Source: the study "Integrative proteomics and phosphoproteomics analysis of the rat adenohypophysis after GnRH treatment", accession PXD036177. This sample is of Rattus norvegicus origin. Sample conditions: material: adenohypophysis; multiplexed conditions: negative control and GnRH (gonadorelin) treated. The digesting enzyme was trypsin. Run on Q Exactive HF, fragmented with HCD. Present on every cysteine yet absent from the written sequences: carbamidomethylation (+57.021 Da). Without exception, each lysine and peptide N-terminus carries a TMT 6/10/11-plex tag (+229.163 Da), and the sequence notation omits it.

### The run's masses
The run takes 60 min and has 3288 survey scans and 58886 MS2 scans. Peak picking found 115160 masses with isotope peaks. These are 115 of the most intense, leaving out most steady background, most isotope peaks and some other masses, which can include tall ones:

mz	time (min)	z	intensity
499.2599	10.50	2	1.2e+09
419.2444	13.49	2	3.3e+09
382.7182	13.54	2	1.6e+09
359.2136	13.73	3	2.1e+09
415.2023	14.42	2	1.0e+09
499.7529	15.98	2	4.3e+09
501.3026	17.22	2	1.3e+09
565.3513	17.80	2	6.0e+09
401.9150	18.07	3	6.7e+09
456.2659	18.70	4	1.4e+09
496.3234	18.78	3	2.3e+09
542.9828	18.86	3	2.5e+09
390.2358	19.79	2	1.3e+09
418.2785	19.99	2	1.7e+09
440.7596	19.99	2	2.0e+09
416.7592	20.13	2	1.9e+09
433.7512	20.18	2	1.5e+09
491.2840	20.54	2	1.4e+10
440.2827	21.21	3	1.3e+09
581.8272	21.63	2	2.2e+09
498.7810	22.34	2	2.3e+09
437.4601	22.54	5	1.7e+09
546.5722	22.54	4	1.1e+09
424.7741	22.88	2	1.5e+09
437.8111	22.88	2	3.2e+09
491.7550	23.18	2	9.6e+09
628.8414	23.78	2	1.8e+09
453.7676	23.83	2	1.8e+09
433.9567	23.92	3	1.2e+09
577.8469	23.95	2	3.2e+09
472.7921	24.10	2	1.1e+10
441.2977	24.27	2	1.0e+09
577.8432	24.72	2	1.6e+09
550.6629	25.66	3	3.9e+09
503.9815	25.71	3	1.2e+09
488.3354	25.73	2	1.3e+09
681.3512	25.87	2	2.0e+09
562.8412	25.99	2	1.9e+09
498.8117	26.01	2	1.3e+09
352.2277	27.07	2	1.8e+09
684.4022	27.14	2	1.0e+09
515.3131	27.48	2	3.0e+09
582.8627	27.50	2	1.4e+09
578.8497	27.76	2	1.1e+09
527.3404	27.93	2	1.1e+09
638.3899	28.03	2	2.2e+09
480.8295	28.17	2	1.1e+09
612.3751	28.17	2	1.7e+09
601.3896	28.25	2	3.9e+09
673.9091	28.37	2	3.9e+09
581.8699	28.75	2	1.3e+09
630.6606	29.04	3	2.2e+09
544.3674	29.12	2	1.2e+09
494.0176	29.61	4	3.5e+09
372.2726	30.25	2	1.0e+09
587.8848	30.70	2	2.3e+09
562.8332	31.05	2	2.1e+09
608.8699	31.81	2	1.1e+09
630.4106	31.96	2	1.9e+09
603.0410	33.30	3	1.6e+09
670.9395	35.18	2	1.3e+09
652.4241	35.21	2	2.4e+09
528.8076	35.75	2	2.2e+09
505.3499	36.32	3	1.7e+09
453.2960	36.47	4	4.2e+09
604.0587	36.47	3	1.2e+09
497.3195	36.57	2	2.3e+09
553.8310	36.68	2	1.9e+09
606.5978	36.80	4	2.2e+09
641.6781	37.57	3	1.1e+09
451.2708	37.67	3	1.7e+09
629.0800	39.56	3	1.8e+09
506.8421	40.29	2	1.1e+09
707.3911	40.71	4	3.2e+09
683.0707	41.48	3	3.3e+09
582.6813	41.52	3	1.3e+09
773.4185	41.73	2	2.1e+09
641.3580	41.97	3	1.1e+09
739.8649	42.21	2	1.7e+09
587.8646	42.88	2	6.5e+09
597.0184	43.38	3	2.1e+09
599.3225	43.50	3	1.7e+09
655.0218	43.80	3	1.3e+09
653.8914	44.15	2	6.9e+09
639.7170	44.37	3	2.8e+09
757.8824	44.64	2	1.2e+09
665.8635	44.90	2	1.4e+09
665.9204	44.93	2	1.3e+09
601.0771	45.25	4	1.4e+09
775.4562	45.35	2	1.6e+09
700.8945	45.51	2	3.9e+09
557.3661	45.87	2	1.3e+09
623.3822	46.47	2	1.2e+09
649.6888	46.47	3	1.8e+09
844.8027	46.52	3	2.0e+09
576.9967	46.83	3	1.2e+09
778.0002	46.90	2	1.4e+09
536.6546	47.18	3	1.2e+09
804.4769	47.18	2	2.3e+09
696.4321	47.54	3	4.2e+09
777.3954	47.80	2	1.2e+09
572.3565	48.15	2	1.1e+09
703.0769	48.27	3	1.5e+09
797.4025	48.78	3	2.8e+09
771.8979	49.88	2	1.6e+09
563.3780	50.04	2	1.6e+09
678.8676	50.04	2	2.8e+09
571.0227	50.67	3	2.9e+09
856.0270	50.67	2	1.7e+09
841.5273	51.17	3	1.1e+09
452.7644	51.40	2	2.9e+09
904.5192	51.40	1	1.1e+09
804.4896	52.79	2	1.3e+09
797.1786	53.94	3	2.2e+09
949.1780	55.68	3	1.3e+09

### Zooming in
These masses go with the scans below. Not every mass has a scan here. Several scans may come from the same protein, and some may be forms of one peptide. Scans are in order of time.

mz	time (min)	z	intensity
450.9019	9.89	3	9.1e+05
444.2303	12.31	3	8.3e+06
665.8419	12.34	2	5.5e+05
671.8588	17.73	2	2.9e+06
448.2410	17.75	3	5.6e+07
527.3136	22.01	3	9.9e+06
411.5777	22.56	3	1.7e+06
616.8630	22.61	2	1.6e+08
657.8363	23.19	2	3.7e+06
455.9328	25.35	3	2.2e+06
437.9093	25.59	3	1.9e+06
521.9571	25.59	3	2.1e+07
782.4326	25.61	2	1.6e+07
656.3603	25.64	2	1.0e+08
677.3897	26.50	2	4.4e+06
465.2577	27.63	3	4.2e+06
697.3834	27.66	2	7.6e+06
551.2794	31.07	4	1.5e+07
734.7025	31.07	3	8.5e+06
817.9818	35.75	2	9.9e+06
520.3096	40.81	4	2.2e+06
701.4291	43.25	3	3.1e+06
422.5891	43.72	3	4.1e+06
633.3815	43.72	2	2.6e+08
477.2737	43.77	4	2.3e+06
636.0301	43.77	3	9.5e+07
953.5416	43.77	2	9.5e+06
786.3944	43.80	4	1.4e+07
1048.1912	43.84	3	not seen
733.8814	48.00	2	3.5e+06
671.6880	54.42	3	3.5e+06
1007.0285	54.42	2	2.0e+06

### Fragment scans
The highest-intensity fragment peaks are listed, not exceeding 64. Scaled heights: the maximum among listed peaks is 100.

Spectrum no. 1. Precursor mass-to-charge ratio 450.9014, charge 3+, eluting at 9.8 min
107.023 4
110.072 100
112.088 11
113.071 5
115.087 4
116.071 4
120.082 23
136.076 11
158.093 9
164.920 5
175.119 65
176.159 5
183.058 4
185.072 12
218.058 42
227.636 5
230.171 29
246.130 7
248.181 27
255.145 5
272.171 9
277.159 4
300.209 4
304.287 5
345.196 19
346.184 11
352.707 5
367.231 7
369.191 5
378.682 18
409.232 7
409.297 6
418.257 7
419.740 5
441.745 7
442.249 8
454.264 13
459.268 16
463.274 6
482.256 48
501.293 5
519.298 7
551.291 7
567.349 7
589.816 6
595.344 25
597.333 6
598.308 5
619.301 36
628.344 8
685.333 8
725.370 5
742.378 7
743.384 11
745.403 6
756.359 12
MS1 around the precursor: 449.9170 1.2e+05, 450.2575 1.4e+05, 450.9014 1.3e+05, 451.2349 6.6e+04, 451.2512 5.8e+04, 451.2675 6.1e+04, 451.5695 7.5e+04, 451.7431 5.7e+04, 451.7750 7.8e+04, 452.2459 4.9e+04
Assignments: {"y1": 175.119, "y3": 346.184, "y4": 459.268, "y5": 619.301, "y6": 756.359, "y6++": 378.682, "b1": 345.196, "b2": 482.256, "b3": 595.344, "y1-NH3": 158.093, "a2": 454.264, "a3": 567.349, "immonium H": 110.072, "immonium R-NH3": 112.088, "whole tag": 230.171}
Suggested sequence: DHIHCLGNR
Assignment confidence: very high
Other possibilities: nothing close
Source protein: TM2 domain-containing protein 3 (Tm2d3, A6JBN3)

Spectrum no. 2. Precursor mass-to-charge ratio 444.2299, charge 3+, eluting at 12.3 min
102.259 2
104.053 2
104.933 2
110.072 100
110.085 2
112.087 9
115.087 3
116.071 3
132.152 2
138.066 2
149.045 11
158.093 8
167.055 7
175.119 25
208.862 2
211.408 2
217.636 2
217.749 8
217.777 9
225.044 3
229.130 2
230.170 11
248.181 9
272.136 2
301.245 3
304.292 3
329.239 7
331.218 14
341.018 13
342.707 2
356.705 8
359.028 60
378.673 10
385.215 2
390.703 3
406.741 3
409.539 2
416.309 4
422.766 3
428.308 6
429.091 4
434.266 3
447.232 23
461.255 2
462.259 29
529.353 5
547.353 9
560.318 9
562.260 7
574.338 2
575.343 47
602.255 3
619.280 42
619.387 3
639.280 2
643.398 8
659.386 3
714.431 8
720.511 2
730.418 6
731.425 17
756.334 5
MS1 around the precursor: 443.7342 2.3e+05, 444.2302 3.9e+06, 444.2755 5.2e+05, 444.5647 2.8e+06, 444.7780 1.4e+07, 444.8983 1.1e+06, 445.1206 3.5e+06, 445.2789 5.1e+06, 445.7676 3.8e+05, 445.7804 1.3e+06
Assignments: {"y1": 175.119, "y4": 447.232, "y5": 562.260, "y6": 619.280, "y7": 756.334, "y7++": 378.673, "b1": 331.218, "b2": 462.259, "b3": 575.343, "b4++": 356.705, "b5++": 385.215, "y1-NH3": 158.093, "y2-NH3": 272.136, "y6-NH3": 602.255, "a2": 434.266, "a3": 547.353, "immonium M": 104.053, "immonium H": 110.072, "immonium R-NH3": 112.087, "whole tag": 230.170}
Suggested sequence: TMLHGDGTNR
Assignment confidence: very high
Other possibilities: nothing close
Source protein: Carnitine O-palmitoyltransferase 2, mitochondrial (Cpt2, P18886)

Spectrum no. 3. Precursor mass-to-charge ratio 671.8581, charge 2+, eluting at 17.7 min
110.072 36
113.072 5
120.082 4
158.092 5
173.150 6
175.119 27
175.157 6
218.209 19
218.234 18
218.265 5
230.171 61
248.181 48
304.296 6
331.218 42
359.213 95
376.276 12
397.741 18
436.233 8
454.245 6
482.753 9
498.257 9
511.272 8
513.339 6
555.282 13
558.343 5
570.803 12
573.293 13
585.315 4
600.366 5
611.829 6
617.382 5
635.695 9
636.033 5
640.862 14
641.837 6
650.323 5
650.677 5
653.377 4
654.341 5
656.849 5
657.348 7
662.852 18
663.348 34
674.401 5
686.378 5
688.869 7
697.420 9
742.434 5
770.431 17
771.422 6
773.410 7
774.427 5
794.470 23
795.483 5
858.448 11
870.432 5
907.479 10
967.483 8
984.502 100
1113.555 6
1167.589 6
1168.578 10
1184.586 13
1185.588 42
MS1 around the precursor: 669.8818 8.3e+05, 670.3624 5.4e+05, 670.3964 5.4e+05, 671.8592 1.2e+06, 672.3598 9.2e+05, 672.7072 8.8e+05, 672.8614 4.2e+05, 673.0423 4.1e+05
Assignments: {"y1": 175.119, "y4": 436.233, "y5": 573.293, "y6": 686.378, "y7": 773.410, "y9": 984.502, "b1": 359.213, "b4": 657.348, "b5": 770.431, "b6": 907.479, "b6++": 454.245, "b7++": 482.753, "b8++": 511.272, "b9": 1168.578, "y1-NH3": 158.092, "y8-NH3": 870.432, "y9-NH3": 967.483, "a1": 331.218, "a5": 742.434, "prec-H2O++": 662.852, "prec-NH3++": 663.348, "immonium H": 110.072, "immonium F": 120.082, "whole tag": 230.171}
Suggested sequence: EPNSLHGGFR
Assignment confidence: very high
Other possibilities: nothing close
Source protein: Galactose mutarotase (Galm, Q66HG4)

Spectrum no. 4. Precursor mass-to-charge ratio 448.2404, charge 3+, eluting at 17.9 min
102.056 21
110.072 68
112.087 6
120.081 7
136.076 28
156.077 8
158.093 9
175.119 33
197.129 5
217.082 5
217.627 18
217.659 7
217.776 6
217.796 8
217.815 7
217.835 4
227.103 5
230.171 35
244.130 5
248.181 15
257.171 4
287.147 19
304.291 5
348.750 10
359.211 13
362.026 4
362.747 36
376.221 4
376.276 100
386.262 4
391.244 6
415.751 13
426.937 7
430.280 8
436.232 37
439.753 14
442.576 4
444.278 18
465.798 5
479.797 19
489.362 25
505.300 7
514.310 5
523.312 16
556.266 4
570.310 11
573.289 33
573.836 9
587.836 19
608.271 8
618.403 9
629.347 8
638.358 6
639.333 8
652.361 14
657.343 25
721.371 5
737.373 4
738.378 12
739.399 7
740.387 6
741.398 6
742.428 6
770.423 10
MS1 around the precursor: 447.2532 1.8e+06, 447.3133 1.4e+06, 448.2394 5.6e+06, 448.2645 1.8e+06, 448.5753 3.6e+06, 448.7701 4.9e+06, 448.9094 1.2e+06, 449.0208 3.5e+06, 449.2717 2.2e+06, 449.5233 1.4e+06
Same neutral mass as scan 3, at another charge and at about the same time. The peaks in common include scan 3's b1, b4, b5, y1, y4 and y5.
Assignments: {"y1": 175.119, "y4": 436.232, "y5": 573.289, "y5++": 287.147, "b1": 359.211, "b3": 570.310, "b4": 657.343, "b5": 770.423, "y1-NH3": 158.093, "y5-NH3": 556.266, "b4-H2O": 639.333, "a4": 629.347, "a5": 742.428, "immonium E": 102.056, "immonium H": 110.072, "immonium R-NH3": 112.087, "immonium F": 120.081, "whole tag": 230.171}
Suggested sequence: EPNSLHGGFR
Assignment confidence: very high
Other possibilities: nothing close
Source protein: Galactose mutarotase (Galm, Q66HG4)

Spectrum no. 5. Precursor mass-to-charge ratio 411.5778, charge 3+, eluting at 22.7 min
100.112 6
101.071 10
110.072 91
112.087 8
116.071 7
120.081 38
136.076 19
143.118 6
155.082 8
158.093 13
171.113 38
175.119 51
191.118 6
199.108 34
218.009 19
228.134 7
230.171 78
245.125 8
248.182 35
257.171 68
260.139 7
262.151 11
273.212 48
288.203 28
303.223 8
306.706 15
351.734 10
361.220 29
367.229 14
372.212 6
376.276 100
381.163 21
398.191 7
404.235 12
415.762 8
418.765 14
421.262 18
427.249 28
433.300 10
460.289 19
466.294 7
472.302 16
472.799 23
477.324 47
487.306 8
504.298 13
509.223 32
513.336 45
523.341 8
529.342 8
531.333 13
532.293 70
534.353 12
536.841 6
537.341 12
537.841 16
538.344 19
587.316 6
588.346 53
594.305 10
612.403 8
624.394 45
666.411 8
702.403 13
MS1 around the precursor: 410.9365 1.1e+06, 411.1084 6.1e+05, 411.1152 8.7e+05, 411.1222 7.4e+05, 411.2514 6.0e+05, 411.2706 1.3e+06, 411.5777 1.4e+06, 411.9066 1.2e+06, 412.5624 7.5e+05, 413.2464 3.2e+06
Assignments: {"y1": 175.119, "y2": 262.151, "y3": 361.220, "y4": 460.289, "y6": 588.346, "b2": 404.235, "b3": 532.293, "b5": 702.403, "y1-NH3": 158.093, "y2-NH3": 245.125, "a3": 504.298, "internal GAV": 228.134, "immonium Q": 101.071, "immonium R-NH3": 112.087, "whole tag": 230.171}
Suggested sequence: SSQIGAVVSR
Assignment confidence: very high
Other possibilities: nothing close
Source protein: Pyridoxine-5'-phosphate oxidase (Pnpo, O88794)

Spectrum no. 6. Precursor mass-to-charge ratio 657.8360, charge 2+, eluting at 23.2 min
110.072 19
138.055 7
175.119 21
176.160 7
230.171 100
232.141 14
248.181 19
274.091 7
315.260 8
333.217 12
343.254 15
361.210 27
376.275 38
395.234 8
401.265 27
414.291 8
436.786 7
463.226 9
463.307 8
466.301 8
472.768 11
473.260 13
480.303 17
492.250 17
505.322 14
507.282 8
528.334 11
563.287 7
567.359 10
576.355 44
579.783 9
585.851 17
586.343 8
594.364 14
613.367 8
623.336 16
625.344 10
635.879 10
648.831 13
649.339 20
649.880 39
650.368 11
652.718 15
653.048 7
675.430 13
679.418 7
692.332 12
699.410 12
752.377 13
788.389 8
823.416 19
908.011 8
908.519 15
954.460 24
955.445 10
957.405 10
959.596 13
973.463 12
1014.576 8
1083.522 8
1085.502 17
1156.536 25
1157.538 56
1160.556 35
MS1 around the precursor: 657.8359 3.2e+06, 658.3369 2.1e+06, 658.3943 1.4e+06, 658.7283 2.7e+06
Assignments: {"y1": 376.275, "y2": 463.307, "y3": 623.336, "y4": 752.377, "y5": 823.416, "y6": 954.460, "b1": 361.210, "b2": 492.250, "b3": 563.287, "b4": 692.332, "a1": 333.217, "prec-H2O++": 648.831, "whole tag": 230.171, "prec-H2O++ iso1": 649.339}
Suggested sequence: MMAECSK
Assignment confidence: very high
Other possibilities: nothing close
Source protein: Carnitine O-palmitoyltransferase 2, mitochondrial (Cpt2, P18886)

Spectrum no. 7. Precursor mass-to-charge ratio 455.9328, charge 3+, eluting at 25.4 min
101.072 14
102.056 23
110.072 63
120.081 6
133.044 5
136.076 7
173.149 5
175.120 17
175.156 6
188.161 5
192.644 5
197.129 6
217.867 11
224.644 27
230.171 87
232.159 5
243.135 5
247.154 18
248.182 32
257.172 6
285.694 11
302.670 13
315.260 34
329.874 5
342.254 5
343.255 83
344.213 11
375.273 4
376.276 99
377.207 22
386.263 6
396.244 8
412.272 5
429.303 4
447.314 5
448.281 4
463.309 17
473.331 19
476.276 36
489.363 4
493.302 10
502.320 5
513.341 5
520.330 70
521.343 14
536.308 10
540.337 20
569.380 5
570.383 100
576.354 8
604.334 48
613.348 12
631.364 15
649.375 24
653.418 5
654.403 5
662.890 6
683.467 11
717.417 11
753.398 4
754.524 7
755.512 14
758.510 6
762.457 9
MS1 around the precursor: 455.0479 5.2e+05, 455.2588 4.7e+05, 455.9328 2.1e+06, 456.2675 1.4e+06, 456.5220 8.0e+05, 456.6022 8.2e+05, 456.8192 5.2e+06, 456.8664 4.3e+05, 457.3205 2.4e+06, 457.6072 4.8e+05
Assignments: {"y1": 376.276, "y2": 463.309, "y2++": 232.159, "y3": 520.330, "y4": 649.375, "y5": 762.457, "b1": 377.207, "b2": 476.276, "b3": 604.334, "b4": 717.417, "y3-H2O": 502.320, "y4-H2O": 631.364, "b3-CH4SO": 540.337, "b4-CH4SO": 653.418, "a2": 448.281, "immonium Q": 101.072, "immonium E": 102.056, "whole tag": 230.171}
Suggested sequence: M(ox)VQLEGSK
Assignment confidence: very high
Other possibilities: nothing close
Source protein: 6-phosphogluconate dehydrogenase, decarboxylating (Pgd, P85968)

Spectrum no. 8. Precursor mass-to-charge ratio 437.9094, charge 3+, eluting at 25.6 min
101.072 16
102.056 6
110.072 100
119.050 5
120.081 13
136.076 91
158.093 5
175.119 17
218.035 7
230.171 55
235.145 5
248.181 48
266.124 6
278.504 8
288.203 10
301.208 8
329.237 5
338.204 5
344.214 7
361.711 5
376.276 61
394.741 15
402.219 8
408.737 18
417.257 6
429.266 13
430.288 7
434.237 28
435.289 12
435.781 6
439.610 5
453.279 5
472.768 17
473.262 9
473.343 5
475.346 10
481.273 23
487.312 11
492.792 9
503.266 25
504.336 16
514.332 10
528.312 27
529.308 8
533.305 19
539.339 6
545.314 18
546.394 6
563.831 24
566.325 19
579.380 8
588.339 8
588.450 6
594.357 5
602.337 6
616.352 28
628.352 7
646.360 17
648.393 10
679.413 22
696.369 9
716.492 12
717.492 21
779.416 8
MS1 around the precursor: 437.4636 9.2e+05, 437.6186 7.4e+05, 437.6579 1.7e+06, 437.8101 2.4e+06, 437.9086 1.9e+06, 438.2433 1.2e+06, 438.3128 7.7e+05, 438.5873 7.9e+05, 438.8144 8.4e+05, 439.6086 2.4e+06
Assignments: {"y1": 175.119, "y4": 434.237, "y5": 533.305, "y6": 696.369, "b2": 402.219, "b3": 503.266, "b4": 616.352, "b5": 779.416, "y1-NH3": 158.093, "immonium Y": 136.076, "whole tag": 230.171}
Suggested sequence: GDTLYVGTTR
Assignment confidence: very high
Other possibilities: nothing close
Source protein: Echinoderm microtubule-associated protein-like 2 (Eml2, Q6P6T4)

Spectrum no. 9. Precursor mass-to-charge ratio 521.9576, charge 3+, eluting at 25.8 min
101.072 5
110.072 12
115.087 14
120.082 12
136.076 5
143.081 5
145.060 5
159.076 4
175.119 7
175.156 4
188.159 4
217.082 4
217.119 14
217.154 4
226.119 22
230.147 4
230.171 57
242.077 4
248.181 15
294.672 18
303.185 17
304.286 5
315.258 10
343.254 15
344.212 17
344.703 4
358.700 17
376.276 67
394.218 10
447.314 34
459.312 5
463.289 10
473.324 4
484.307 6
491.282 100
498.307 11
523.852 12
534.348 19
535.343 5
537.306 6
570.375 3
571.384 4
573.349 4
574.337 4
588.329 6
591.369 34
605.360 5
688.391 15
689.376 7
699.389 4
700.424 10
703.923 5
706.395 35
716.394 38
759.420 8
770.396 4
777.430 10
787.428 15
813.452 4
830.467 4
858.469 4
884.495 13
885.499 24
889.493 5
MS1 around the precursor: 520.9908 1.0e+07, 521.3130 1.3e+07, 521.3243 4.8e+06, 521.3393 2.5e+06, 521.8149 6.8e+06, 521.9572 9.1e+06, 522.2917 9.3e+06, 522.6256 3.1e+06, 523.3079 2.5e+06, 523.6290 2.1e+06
Assignments: {"y1": 376.276, "y2": 447.314, "y3": 534.348, "y4": 591.369, "y5": 706.395, "y6": 777.430, "b1": 344.212, "b2": 491.282, "b3": 588.329, "b4": 716.394, "b5": 787.428, "b6": 858.469, "y4-NH3": 574.337, "y5-H2O": 688.391, "y5-NH3": 689.376, "y6-H2O": 759.420, "y7-H2O": 830.467, "b5-NH3": 770.396, "a2": 463.289, "internal AA-CO": 115.087, "internal AA": 143.081, "internal GS": 145.060, "internal SA": 159.076, "internal PQ": 226.119, "immonium Q": 101.072, "immonium F": 120.082, "whole tag": 230.171}
Suggested sequence: NFPQAAN(deam)GSAK
Assignment confidence: very high
Other possibilities: nothing close
Source protein: Acyl-protein thioesterase 2 (Lypla2, Q9QYL8)

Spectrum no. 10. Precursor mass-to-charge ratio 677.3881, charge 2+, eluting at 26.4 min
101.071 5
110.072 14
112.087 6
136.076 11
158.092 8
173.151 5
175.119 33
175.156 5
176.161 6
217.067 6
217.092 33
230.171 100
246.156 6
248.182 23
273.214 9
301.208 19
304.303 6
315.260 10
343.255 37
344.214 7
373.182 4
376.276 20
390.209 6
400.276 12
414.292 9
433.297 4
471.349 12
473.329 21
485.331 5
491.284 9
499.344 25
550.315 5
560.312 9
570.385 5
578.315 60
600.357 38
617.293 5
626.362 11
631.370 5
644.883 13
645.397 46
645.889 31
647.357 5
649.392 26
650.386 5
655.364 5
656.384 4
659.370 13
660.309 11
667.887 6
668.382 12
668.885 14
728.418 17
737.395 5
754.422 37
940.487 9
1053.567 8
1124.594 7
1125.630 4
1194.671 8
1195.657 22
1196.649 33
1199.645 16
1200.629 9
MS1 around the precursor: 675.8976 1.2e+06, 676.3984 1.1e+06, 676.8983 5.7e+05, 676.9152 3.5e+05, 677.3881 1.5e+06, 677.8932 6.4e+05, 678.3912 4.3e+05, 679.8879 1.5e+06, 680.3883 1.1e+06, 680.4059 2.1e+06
Assignments: {"y1": 175.119, "y6": 626.362, "y7": 754.422, "y9": 940.487, "y10": 1053.567, "b1": 301.208, "b2": 414.292, "b3": 485.331, "b4": 600.357, "b5": 728.418, "y1-NH3": 158.092, "y7-NH3": 737.395, "a1": 273.214, "prec-H2O++": 668.382, "immonium Q": 101.071, "immonium R-NH3": 112.087, "whole tag": 230.171, "prec-H2O++ iso1": 668.885}
Suggested sequence: ALADQPPGSLR
Assignment confidence: moderate
Other possibilities: nothing close
Source protein: RCG63619 (Ncbp2as2, A6IRV0), if the peptide is right

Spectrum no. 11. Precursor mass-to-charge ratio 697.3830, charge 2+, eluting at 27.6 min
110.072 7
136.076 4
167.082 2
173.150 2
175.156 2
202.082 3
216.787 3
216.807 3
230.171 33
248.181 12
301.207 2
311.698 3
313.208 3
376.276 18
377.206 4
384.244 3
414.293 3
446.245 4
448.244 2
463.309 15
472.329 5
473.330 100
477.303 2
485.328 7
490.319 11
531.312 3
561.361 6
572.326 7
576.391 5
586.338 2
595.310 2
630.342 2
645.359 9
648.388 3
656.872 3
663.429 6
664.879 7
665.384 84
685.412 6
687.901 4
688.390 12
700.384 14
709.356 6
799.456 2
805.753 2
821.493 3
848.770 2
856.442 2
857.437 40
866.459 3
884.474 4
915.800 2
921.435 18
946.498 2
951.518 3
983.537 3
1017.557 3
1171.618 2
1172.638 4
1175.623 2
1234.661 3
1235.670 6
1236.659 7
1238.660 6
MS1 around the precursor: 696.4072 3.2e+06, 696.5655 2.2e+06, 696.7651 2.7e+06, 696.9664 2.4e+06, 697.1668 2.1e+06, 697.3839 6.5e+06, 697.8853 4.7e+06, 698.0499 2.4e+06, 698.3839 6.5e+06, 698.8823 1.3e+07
Assignments: {"y1": 376.276, "y2": 473.330, "y4": 685.412, "y5": 799.456, "y7": 1017.557, "b1": 377.206, "b2": 448.244, "b3": 595.310, "b4": 709.356, "b6": 921.435, "b2-CH4SO": 384.244, "b3-CH4SO": 531.312, "b4-CH4SO": 645.359, "b6-CH4SO": 857.437, "prec-CH4SO++": 665.384, "whole tag": 230.171}
Suggested sequence: M(ox)AFNPDPK
Assignment confidence: very high
Other possibilities: nothing close
Source protein: Carnitine O-palmitoyltransferase 2, mitochondrial (Cpt2, P18886)

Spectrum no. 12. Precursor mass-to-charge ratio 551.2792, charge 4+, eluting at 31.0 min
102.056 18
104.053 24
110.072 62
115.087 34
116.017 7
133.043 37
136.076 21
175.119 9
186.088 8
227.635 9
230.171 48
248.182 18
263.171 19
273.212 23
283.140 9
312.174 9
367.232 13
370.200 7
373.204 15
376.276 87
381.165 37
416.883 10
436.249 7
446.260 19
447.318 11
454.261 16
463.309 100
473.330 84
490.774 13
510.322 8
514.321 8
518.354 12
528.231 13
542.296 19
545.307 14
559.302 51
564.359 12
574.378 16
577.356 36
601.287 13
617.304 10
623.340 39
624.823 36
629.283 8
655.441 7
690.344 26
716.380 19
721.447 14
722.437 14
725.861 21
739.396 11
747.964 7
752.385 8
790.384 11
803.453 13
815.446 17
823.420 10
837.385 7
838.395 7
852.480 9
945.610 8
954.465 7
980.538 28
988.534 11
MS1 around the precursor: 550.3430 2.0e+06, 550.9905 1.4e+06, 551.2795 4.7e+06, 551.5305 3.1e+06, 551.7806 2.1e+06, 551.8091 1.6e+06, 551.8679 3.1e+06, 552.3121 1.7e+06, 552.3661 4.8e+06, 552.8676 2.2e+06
Compared with scan 6, the neutral mass is about 887.43 Da heavier. Recurring here: scan 6's y1, y2, y3, y4, y5 and y6.
Assignments: {"y1": 376.276, "y2": 463.309, "y3": 623.340, "y3++": 312.174, "y4": 752.385, "y5": 823.420, "y6": 954.465, "b1": 367.232, "b2": 454.261, "b2++": 227.635, "b5": 739.396, "b5++": 370.200, "b6": 852.480, "b7": 980.538, "b7++": 490.774, "b8++": 559.302, "b8+++": 373.204, "b9++": 624.823, "b9+++": 416.883, "b10++": 690.344, "b11++": 725.861, "b12++": 790.384, "b2-H2O": 436.249, "immonium E": 102.056, "immonium M": 104.053, "immonium H": 110.072, "immonium C(cam)": 133.043, "whole tag": 230.171}
Suggested sequence: HSVGELQHMMAECSK
Assignment confidence: very high
Other possibilities: nothing close
Source protein: Carnitine O-palmitoyltransferase 2, mitochondrial (Cpt2, P18886)

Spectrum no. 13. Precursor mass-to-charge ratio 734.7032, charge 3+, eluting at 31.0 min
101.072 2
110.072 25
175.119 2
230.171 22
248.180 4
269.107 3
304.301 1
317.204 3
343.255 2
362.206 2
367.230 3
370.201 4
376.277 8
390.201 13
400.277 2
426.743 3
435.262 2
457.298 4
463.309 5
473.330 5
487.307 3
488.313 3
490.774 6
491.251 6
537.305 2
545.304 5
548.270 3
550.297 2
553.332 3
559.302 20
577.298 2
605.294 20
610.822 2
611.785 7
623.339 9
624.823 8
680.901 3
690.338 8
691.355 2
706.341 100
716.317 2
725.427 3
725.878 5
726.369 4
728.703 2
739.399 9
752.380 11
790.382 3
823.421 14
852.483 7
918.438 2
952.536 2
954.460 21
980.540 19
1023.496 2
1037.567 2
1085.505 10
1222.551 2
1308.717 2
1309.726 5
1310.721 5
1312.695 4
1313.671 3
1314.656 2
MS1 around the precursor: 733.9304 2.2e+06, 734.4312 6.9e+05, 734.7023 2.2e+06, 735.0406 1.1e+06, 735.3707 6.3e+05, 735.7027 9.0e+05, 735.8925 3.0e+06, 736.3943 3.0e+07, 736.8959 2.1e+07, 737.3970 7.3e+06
The same neutral mass as scan 12, in a different charge state and at about the same time. Shared peaks include scan 12's b10++, b12++, y1, y2, y3, y4, y5 and y6.
Assignments: {"y1": 376.277, "y2": 463.309, "y3": 623.339, "y4": 752.380, "y5": 823.421, "y6": 954.460, "y7": 1085.505, "y8": 1222.551, "y8++": 611.785, "y14++": 918.438, "b1": 367.230, "b3": 553.332, "b5": 739.399, "b5++": 370.201, "b6": 852.483, "b6++": 426.743, "b7": 980.540, "b7++": 490.774, "b8++": 559.302, "b9++": 624.823, "b10++": 690.338, "b12++": 790.382, "b8-H2O++": 550.297, "prec-H2O+++": 728.703, "internal HM": 269.107, "immonium Q": 101.072, "immonium H": 110.072, "whole tag": 230.171}
Suggested sequence: HSVGELQHMMAECSK
Assignment confidence: very high
Other possibilities: nothing close
Source protein: Carnitine O-palmitoyltransferase 2, mitochondrial (Cpt2, P18886)

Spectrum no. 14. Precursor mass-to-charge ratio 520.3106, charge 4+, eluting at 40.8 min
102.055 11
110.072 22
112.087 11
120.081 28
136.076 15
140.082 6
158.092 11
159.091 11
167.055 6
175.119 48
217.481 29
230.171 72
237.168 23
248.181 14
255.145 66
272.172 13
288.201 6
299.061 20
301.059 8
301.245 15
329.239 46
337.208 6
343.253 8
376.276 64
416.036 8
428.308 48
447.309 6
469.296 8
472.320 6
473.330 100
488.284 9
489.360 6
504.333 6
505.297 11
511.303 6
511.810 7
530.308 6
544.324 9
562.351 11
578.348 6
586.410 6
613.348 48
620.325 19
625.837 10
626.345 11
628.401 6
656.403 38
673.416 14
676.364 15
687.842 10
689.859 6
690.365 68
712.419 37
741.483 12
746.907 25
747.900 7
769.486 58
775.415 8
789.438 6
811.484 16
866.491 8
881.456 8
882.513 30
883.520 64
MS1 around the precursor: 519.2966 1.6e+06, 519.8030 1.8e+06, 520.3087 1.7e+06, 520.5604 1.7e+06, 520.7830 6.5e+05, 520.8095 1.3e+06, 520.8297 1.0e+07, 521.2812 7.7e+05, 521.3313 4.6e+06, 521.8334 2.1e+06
Assignments: {"y1": 376.276, "y2": 473.330, "y2++": 237.168, "y3": 586.410, "b2": 505.297, "b3": 620.325, "b7++": 625.837, "b8++": 690.365, "b9++": 746.907, "immonium E": 102.055, "immonium F": 120.081, "whole tag": 230.171}
Suggested sequence: FQDTDGKELLPK
Assignment confidence: very high
Other possibilities: nothing close
Source protein: 6-phosphogluconate dehydrogenase, decarboxylating (Pgd, P85968)
Another precursor seems to contribute: VVPMLPR [z=2] - y1 175.119, y2 272.172, b2 428.308, y5 613.348, b4 656.403, y6 712.419, b5 769.486

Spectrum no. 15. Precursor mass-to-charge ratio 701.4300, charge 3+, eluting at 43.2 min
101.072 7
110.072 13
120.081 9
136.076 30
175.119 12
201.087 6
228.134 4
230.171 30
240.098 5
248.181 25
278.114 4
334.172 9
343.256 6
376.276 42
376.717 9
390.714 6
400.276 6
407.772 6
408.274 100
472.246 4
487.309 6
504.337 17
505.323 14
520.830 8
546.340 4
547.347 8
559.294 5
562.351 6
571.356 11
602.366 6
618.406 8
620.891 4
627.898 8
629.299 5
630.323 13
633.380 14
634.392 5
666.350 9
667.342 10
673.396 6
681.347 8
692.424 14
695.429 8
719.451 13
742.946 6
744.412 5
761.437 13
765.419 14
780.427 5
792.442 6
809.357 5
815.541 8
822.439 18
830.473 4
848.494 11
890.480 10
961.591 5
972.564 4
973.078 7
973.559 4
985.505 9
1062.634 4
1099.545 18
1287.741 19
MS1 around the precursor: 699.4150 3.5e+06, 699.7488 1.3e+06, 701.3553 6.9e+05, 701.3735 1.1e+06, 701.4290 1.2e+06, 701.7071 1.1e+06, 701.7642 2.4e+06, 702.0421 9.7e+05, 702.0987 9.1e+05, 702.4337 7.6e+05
Assignments: {"y1": 376.276, "y2": 505.323, "y3": 618.406, "y4": 719.451, "y5": 848.494, "y6": 961.591, "y7": 1062.634, "y9": 1287.741, "b3": 815.541, "b3++": 408.274, "b5++": 520.830, "b6++": 571.356, "b7++": 627.898, "b8++": 692.424, "b9++": 742.946, "y2-H2O": 487.309, "y5-H2O": 830.473, "b6-H2O++": 562.351, "prec-H2O+++": 695.429, "internal QTLE": 472.246, "immonium Q": 101.072, "whole tag": 230.171}
Suggested sequence: KIDPQTLETLEK
Assignment confidence: very high
Other possibilities: nothing close
Source protein: Beta,beta-carotene 15,15'-dioxygenase (Bco1, Q91XT5)
Another precursor seems to contribute: LCYVGYNIEQEQK [z=3] - y2 504.337, y3 633.380, b3 666.350, y4 761.437, b4 765.419, b5 822.439, y5 890.480, b6 985.505, b7 1099.545

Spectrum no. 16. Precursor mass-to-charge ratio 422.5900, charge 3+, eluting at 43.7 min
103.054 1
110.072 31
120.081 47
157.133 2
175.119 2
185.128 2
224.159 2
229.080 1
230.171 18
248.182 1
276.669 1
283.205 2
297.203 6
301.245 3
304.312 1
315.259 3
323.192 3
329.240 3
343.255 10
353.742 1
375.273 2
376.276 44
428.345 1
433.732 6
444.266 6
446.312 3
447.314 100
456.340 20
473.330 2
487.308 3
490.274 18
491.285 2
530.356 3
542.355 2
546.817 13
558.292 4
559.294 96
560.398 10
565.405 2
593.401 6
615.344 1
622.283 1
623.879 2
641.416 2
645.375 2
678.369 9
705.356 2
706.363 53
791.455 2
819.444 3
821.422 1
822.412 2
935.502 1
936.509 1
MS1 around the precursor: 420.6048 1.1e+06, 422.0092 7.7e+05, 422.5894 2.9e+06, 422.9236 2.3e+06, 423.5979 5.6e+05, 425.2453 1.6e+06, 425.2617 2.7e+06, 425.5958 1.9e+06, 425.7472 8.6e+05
Assignments: {"y1": 376.276, "y2": 447.314, "y2++": 224.159, "y3": 560.398, "b1": 329.240, "b2": 444.266, "b3": 559.294, "b4": 706.363, "b5": 819.444, "a1": 301.245, "a4": 678.369, "a5": 791.455, "internal LA-CO": 157.133, "internal LA": 185.128, "immonium F": 120.081, "whole tag": 230.171}
Suggested sequence: VDDFLAK
Assignment confidence: high
Other possibilities: nothing close
Source protein: 6-phosphogluconate dehydrogenase, decarboxylating (Pgd, P85968)

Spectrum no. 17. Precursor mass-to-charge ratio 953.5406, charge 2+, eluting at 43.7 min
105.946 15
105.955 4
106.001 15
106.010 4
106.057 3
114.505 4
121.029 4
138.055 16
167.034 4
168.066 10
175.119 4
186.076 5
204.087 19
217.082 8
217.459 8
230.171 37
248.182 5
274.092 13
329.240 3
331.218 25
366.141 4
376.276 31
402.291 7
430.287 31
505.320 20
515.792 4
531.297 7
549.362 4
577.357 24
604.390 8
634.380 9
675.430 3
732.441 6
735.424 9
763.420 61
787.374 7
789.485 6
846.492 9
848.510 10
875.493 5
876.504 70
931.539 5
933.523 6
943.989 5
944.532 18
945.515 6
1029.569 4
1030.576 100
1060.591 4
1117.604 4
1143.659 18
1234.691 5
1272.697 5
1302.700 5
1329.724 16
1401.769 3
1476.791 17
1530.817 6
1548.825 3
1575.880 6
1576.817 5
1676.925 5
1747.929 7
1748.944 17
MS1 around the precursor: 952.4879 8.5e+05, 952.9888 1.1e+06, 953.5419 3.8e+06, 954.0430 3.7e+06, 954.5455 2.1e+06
Assignments: {"y1": 376.276, "y2": 505.320, "y3": 604.390, "y4": 675.430, "y5": 732.441, "y7": 846.492, "y8": 933.523, "y9": 1030.576, "y9++": 515.792, "y10": 1143.659, "y11": 1272.697, "y12": 1329.724, "y13": 1476.791, "b1": 331.218, "b2": 430.287, "b3": 577.357, "b4": 634.380, "b5": 763.420, "b6": 876.504, "b8": 1060.591, "b9": 1117.604, "b12": 1302.700, "b13": 1401.769, "b14": 1530.817, "a2": 402.291, "a3": 549.362, "a5": 735.424, "a6": 848.510, "prec-H2O++": 944.532, "whole tag": 230.171}
Suggested sequence: TVFGELPSGGGAVEK
Assignment confidence: very high
Other possibilities: nothing close
Source protein: Galactose mutarotase (Galm, Q66HG4)

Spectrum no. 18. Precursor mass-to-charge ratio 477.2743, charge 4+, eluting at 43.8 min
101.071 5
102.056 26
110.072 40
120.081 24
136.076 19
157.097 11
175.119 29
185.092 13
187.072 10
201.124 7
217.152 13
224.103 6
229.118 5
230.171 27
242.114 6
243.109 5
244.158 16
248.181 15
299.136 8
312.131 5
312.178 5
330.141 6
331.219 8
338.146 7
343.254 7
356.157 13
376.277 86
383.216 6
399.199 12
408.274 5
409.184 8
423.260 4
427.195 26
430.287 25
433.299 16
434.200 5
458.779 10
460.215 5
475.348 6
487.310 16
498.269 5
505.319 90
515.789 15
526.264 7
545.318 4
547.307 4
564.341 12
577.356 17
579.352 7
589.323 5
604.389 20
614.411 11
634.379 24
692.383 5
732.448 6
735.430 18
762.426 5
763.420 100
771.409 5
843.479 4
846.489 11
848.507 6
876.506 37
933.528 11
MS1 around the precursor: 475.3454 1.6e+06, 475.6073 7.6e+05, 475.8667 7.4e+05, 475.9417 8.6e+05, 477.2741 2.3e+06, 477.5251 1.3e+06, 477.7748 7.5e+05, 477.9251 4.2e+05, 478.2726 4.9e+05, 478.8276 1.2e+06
The same neutral mass as scan 17, in a different charge state and at about the same time. The peaks in common include scan 17's b6, y1, y2, y3, y5, y7, y8 and y9++.
Assignments: {"y1": 376.277, "y2": 505.319, "y3": 604.389, "y5": 732.448, "y7": 846.489, "y8": 933.528, "y9++": 515.789, "b1": 331.219, "b2": 430.287, "b3": 577.356, "b4": 634.379, "b5": 763.420, "b6": 876.506, "y2-H2O": 487.310, "y2-H2O++": 244.158, "a5": 735.430, "a6": 848.507, "internal PS-CO": 157.097, "internal PS": 185.092, "internal GE": 187.072, "internal VE-CO": 201.124, "internal PSG-H2O": 224.103, "internal VE": 229.118, "internal PSG": 242.114, "internal GGGA": 243.109, "internal PSGG": 299.136, "internal PSGGG": 356.157, "internal PSGGGA": 427.195, "immonium E": 102.056, "immonium F": 120.081, "whole tag": 230.171}
Suggested sequence: TVFGELPSGGGAVEK
Assignment confidence: very high
Other possibilities: nothing close
Source protein: Galactose mutarotase (Galm, Q66HG4)

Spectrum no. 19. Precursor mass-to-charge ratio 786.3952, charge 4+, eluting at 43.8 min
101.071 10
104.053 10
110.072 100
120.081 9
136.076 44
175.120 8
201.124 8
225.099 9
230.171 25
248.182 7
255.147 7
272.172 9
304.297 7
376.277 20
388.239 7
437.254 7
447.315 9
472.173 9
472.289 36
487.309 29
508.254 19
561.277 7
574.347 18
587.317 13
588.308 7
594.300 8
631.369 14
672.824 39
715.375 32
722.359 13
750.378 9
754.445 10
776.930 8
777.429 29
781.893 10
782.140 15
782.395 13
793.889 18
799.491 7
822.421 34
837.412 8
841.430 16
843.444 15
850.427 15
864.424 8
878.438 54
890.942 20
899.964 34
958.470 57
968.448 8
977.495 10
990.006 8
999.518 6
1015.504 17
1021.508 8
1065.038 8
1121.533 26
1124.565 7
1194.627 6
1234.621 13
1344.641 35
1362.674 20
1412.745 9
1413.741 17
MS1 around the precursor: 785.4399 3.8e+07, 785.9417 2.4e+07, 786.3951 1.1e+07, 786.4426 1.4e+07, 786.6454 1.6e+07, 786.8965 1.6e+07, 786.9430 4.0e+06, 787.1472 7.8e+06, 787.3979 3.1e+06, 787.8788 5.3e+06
Assignments: {"y1": 175.120, "y2": 272.172, "y4": 472.289, "y5": 587.317, "y6": 715.375, "y7": 878.438, "y8": 1015.504, "y8++": 508.254, "y11": 1344.641, "y11++": 672.824, "y12++": 722.359, "y14++": 822.421, "y15++": 890.942, "y15+++": 594.300, "b2": 388.239, "b3": 487.309, "b4": 574.347, "b5": 631.369, "b7": 843.444, "b8": 958.470, "b9": 1121.533, "b10": 1234.621, "b11": 1362.674, "b12++": 750.378, "b13++": 793.889, "b14++": 850.427, "b15++": 899.964, "y2-NH3": 255.147, "b14-H2O++": 841.430, "b17-H2O++": 990.006, "prec-H2O++++": 781.893, "prec-NH3++++": 782.140, "internal SI": 201.124, "internal HS": 225.099, "internal HSIV": 437.254, "immonium Q": 101.071, "immonium M": 104.053, "immonium H": 110.072, "immonium Y": 136.076, "whole tag": 230.171, "prec-NH3++++ iso1": 782.395}
Suggested sequence: SAVSGPDDYLQHSIVPTMHYQDSLPR
Assignment confidence: very high
Other possibilities: nothing close
Source protein: Carnitine O-palmitoyltransferase 2, mitochondrial (Cpt2, P18886)

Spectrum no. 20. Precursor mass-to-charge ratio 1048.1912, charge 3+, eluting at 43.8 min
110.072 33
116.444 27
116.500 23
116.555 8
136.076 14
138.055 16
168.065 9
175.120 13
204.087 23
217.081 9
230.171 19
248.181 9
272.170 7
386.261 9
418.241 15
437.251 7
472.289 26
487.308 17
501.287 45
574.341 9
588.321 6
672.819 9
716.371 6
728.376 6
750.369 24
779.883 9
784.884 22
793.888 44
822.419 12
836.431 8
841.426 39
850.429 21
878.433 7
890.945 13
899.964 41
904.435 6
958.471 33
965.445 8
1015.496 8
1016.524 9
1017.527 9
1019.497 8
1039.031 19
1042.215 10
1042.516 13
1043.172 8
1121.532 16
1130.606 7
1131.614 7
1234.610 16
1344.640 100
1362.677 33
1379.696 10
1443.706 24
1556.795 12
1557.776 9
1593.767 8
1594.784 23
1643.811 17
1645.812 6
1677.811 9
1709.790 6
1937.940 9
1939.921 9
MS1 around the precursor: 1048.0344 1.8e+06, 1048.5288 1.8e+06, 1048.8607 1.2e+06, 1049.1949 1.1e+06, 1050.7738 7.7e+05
The same neutral mass as scan 19, in a different charge state and at about the same time. Shared peaks include that scan's y2, y4, y7, y8, y11, y11++, y14++ and y15++.
Assignments: {"y1": 175.120, "y2": 272.170, "y4": 472.289, "y7": 878.433, "y8": 1015.496, "y11": 1344.640, "y11++": 672.819, "y12": 1443.706, "y13": 1556.795, "y14": 1643.811, "y14++": 822.419, "y15++": 890.945, "b3": 487.308, "b4": 574.341, "b8": 958.471, "b9": 1121.532, "b10": 1234.610, "b11": 1362.677, "b12++": 750.369, "b13++": 793.888, "b14++": 850.429, "b15++": 899.964, "b13-H2O++": 784.884, "b14-H2O++": 841.426, "prec-NH3+++": 1042.516, "internal HSIV": 437.251, "immonium H": 110.072, "immonium Y": 136.076, "whole tag": 230.171}
Suggested sequence: SAVSGPDDYLQHSIVPTMHYQDSLPR
Assignment confidence: very high
Other possibilities: nothing close
Source protein: Carnitine O-palmitoyltransferase 2, mitochondrial (Cpt2, P18886)

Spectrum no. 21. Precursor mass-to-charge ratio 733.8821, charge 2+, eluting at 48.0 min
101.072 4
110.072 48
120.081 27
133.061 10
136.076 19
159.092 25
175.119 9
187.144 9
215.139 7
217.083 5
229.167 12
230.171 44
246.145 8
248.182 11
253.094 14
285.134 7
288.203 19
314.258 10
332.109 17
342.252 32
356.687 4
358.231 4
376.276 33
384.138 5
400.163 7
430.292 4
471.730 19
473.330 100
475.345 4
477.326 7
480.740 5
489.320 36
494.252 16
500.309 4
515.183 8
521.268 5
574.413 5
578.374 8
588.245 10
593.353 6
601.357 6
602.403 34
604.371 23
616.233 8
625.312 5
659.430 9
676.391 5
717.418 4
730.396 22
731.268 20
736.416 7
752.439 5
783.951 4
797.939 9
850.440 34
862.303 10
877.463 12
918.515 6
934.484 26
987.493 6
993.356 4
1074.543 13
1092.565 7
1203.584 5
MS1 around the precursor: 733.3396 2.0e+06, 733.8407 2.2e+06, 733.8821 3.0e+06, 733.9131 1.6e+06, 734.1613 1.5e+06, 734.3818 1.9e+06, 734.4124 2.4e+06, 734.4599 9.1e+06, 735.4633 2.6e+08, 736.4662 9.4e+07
Assignments: {"y1": 133.061, "y2": 246.145, "b1": 358.231, "b3": 500.309, "b4": 601.357, "b5": 730.396, "b6": 877.463, "b7": 934.484, "immonium Q": 101.072, "immonium F": 120.081, "immonium W": 159.092, "whole tag": 230.171}
Suggested sequence: QAATEFGWTLN
Assignment confidence: moderate
Other possibilities: nothing close
Source protein: 6-phosphogluconate dehydrogenase, decarboxylating (Pgd, P85968), if the peptide is right

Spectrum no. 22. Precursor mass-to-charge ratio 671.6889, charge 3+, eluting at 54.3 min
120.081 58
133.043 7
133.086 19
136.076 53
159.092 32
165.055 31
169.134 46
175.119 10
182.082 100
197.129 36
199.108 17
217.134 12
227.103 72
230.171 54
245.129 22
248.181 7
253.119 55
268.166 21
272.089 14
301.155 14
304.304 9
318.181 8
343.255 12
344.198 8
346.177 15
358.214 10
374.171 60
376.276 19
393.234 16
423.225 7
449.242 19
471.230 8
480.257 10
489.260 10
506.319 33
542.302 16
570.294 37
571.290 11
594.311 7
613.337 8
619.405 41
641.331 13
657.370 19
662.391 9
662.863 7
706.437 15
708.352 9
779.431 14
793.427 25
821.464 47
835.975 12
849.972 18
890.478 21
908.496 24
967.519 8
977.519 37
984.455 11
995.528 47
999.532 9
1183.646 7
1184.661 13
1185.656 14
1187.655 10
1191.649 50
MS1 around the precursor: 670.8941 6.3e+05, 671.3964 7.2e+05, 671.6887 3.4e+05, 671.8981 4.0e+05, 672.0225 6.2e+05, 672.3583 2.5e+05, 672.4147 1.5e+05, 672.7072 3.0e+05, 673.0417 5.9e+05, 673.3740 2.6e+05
Assignments: {"y1": 182.082, "y2": 253.119, "y4": 449.242, "b1": 393.234, "b2": 506.319, "b3": 619.405, "b4": 706.437, "b5": 821.464, "b6": 908.496, "b7": 995.528, "b9": 1191.649, "b6-H2O": 890.478, "b7-H2O": 977.519, "internal PV-CO": 169.134, "internal PV": 197.129, "internal PE-CO": 199.108, "internal FP-CO": 217.134, "internal PE": 227.103, "internal FP": 245.129, "internal PVA": 268.166, "internal FPV": 344.198, "internal PEF": 374.171, "internal PVPE": 423.225, "internal PVPEF": 570.294, "internal PEFPVA": 641.331, "immonium F": 120.081, "immonium Y": 136.076, "whole tag": 230.171}
Suggested sequence: YILSDSSPVPEFPVAY
Assignment confidence: very high
Other possibilities: nothing close
Source protein: Carnitine O-palmitoyltransferase 2, mitochondrial (Cpt2, P18886)

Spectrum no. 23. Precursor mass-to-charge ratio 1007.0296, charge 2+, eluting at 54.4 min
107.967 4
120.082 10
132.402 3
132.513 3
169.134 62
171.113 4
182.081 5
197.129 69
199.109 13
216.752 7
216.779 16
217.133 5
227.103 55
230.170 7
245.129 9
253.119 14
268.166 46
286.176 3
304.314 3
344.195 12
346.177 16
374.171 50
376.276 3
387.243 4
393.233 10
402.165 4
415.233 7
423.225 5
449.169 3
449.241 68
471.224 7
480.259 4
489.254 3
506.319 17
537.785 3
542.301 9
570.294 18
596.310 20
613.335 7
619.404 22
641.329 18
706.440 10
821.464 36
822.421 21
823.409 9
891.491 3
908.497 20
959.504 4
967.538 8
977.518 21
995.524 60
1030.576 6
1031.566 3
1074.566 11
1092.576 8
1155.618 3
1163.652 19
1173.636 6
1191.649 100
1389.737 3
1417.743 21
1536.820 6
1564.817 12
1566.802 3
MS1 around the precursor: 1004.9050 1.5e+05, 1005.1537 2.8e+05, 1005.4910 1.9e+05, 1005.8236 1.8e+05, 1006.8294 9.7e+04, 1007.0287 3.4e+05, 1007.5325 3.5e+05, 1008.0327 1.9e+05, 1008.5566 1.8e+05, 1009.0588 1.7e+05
The same neutral mass as scan 22, at another charge and at about the same time. The peaks in common include scan 22's b4, b5, b6, b7, b9, y1, y2 and y4.
Assignments: {"y1": 182.081, "y2": 253.119, "y4": 449.241, "y5": 596.310, "b1": 393.233, "b2": 506.319, "b3": 619.404, "b4": 706.440, "b5": 821.464, "b6": 908.497, "b7": 995.524, "b8": 1092.576, "b9": 1191.649, "b11": 1417.743, "b12": 1564.817, "b7-H2O": 977.518, "b8-H2O": 1074.566, "b9-H2O": 1173.636, "a7": 967.538, "a9": 1163.652, "a12": 1536.820, "internal PV-CO": 169.134, "internal VA": 171.113, "internal PV": 197.129, "internal PE-CO": 199.109, "internal FP-CO": 217.133, "internal PE": 227.103, "internal FP": 245.129, "internal PVA": 268.166, "internal FPV": 344.195, "internal PEF": 374.171, "internal FPVA": 415.233, "internal PVPE": 423.225, "internal PEFP": 471.224, "internal PVPEF": 570.294, "internal PEFPVA": 641.329, "immonium F": 120.082, "whole tag": 230.170}
Suggested sequence: YILSDSSPVPEFPVAY
Assignment confidence: very high
Other possibilities: nothing close
Source protein: Carnitine O-palmitoyltransferase 2, mitochondrial (Cpt2, P18886)

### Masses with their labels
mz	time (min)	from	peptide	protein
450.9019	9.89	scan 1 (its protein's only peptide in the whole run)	DHIHCLGNR	Tm2d3 (rests on one peptide)
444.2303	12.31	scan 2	TMLHGDGTNR	Cpt2
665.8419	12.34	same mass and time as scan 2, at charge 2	TMLHGDGTNR	Cpt2
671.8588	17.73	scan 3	EPNSLHGGFR	Galm
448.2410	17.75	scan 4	EPNSLHGGFR	Galm
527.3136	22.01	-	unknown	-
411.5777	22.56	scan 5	SSQIGAVVSR	Pnpo
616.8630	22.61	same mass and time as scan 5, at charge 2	SSQIGAVVSR	Pnpo
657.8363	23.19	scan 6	MMAECSK	Cpt2
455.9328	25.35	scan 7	M(ox)VQLEGSK	Pgd
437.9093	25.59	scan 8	GDTLYVGTTR	Eml2
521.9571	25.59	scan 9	NFPQAAN(deam)GSAK	Lypla2
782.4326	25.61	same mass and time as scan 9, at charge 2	NFPQAAN(deam)GSAK	Lypla2
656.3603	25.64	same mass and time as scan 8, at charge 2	GDTLYVGTTR	Eml2
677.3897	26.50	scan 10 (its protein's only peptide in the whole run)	ALADQPPGSLR (uncertain)	Ncbp2as2, if the peptide is right (rests on one peptide)
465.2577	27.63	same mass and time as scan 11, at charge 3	M(ox)AFNPDPK	Cpt2
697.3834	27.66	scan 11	M(ox)AFNPDPK	Cpt2
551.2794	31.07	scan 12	HSVGELQHMMAECSK	Cpt2
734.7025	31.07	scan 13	HSVGELQHMMAECSK	Cpt2
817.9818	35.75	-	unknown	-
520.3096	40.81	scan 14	FQDTDGKELLPK	Pgd
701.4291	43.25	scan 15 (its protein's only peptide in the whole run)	KIDPQTLETLEK	Bco1 (rests on one peptide)
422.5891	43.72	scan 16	VDDFLAK	Pgd
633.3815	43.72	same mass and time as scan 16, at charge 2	VDDFLAK	Pgd
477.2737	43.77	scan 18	TVFGELPSGGGAVEK	Galm
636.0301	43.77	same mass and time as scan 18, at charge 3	TVFGELPSGGGAVEK	Galm
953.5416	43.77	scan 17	TVFGELPSGGGAVEK	Galm
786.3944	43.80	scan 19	SAVSGPDDYLQHSIVPTMHYQDSLPR	Cpt2
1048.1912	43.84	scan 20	SAVSGPDDYLQHSIVPTMHYQDSLPR	Cpt2
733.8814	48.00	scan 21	QAATEFGWTLN (uncertain)	Pgd, if the peptide is right
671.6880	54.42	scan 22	YILSDSSPVPEFPVAY	Cpt2
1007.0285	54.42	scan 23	YILSDSSPVPEFPVAY	Cpt2

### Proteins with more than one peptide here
- Scans 2, 6, 11, 12, 13, 19, 20, 22 and 23: 6 peptides of Carnitine O-palmitoyltransferase 2, mitochondrial (Cpt2, P18886). These scans cover residues 26-51, 135-142, 275-290, 341-350 and 523-537 of its 658 residues.
- Scans 3, 4, 17 and 18: 2 peptides of Galactose mutarotase (Galm, Q66HG4). These scans cover residues 7-21 and 102-111 of its 342 residues.
- Scans 7, 14 and 16: 3 peptides of 6-phosphogluconate dehydrogenase, decarboxylating (Pgd, P85968). These scans cover residues 39-45, 242-253 and 309-316 of its 483 residues. Scan 21 may belong here too.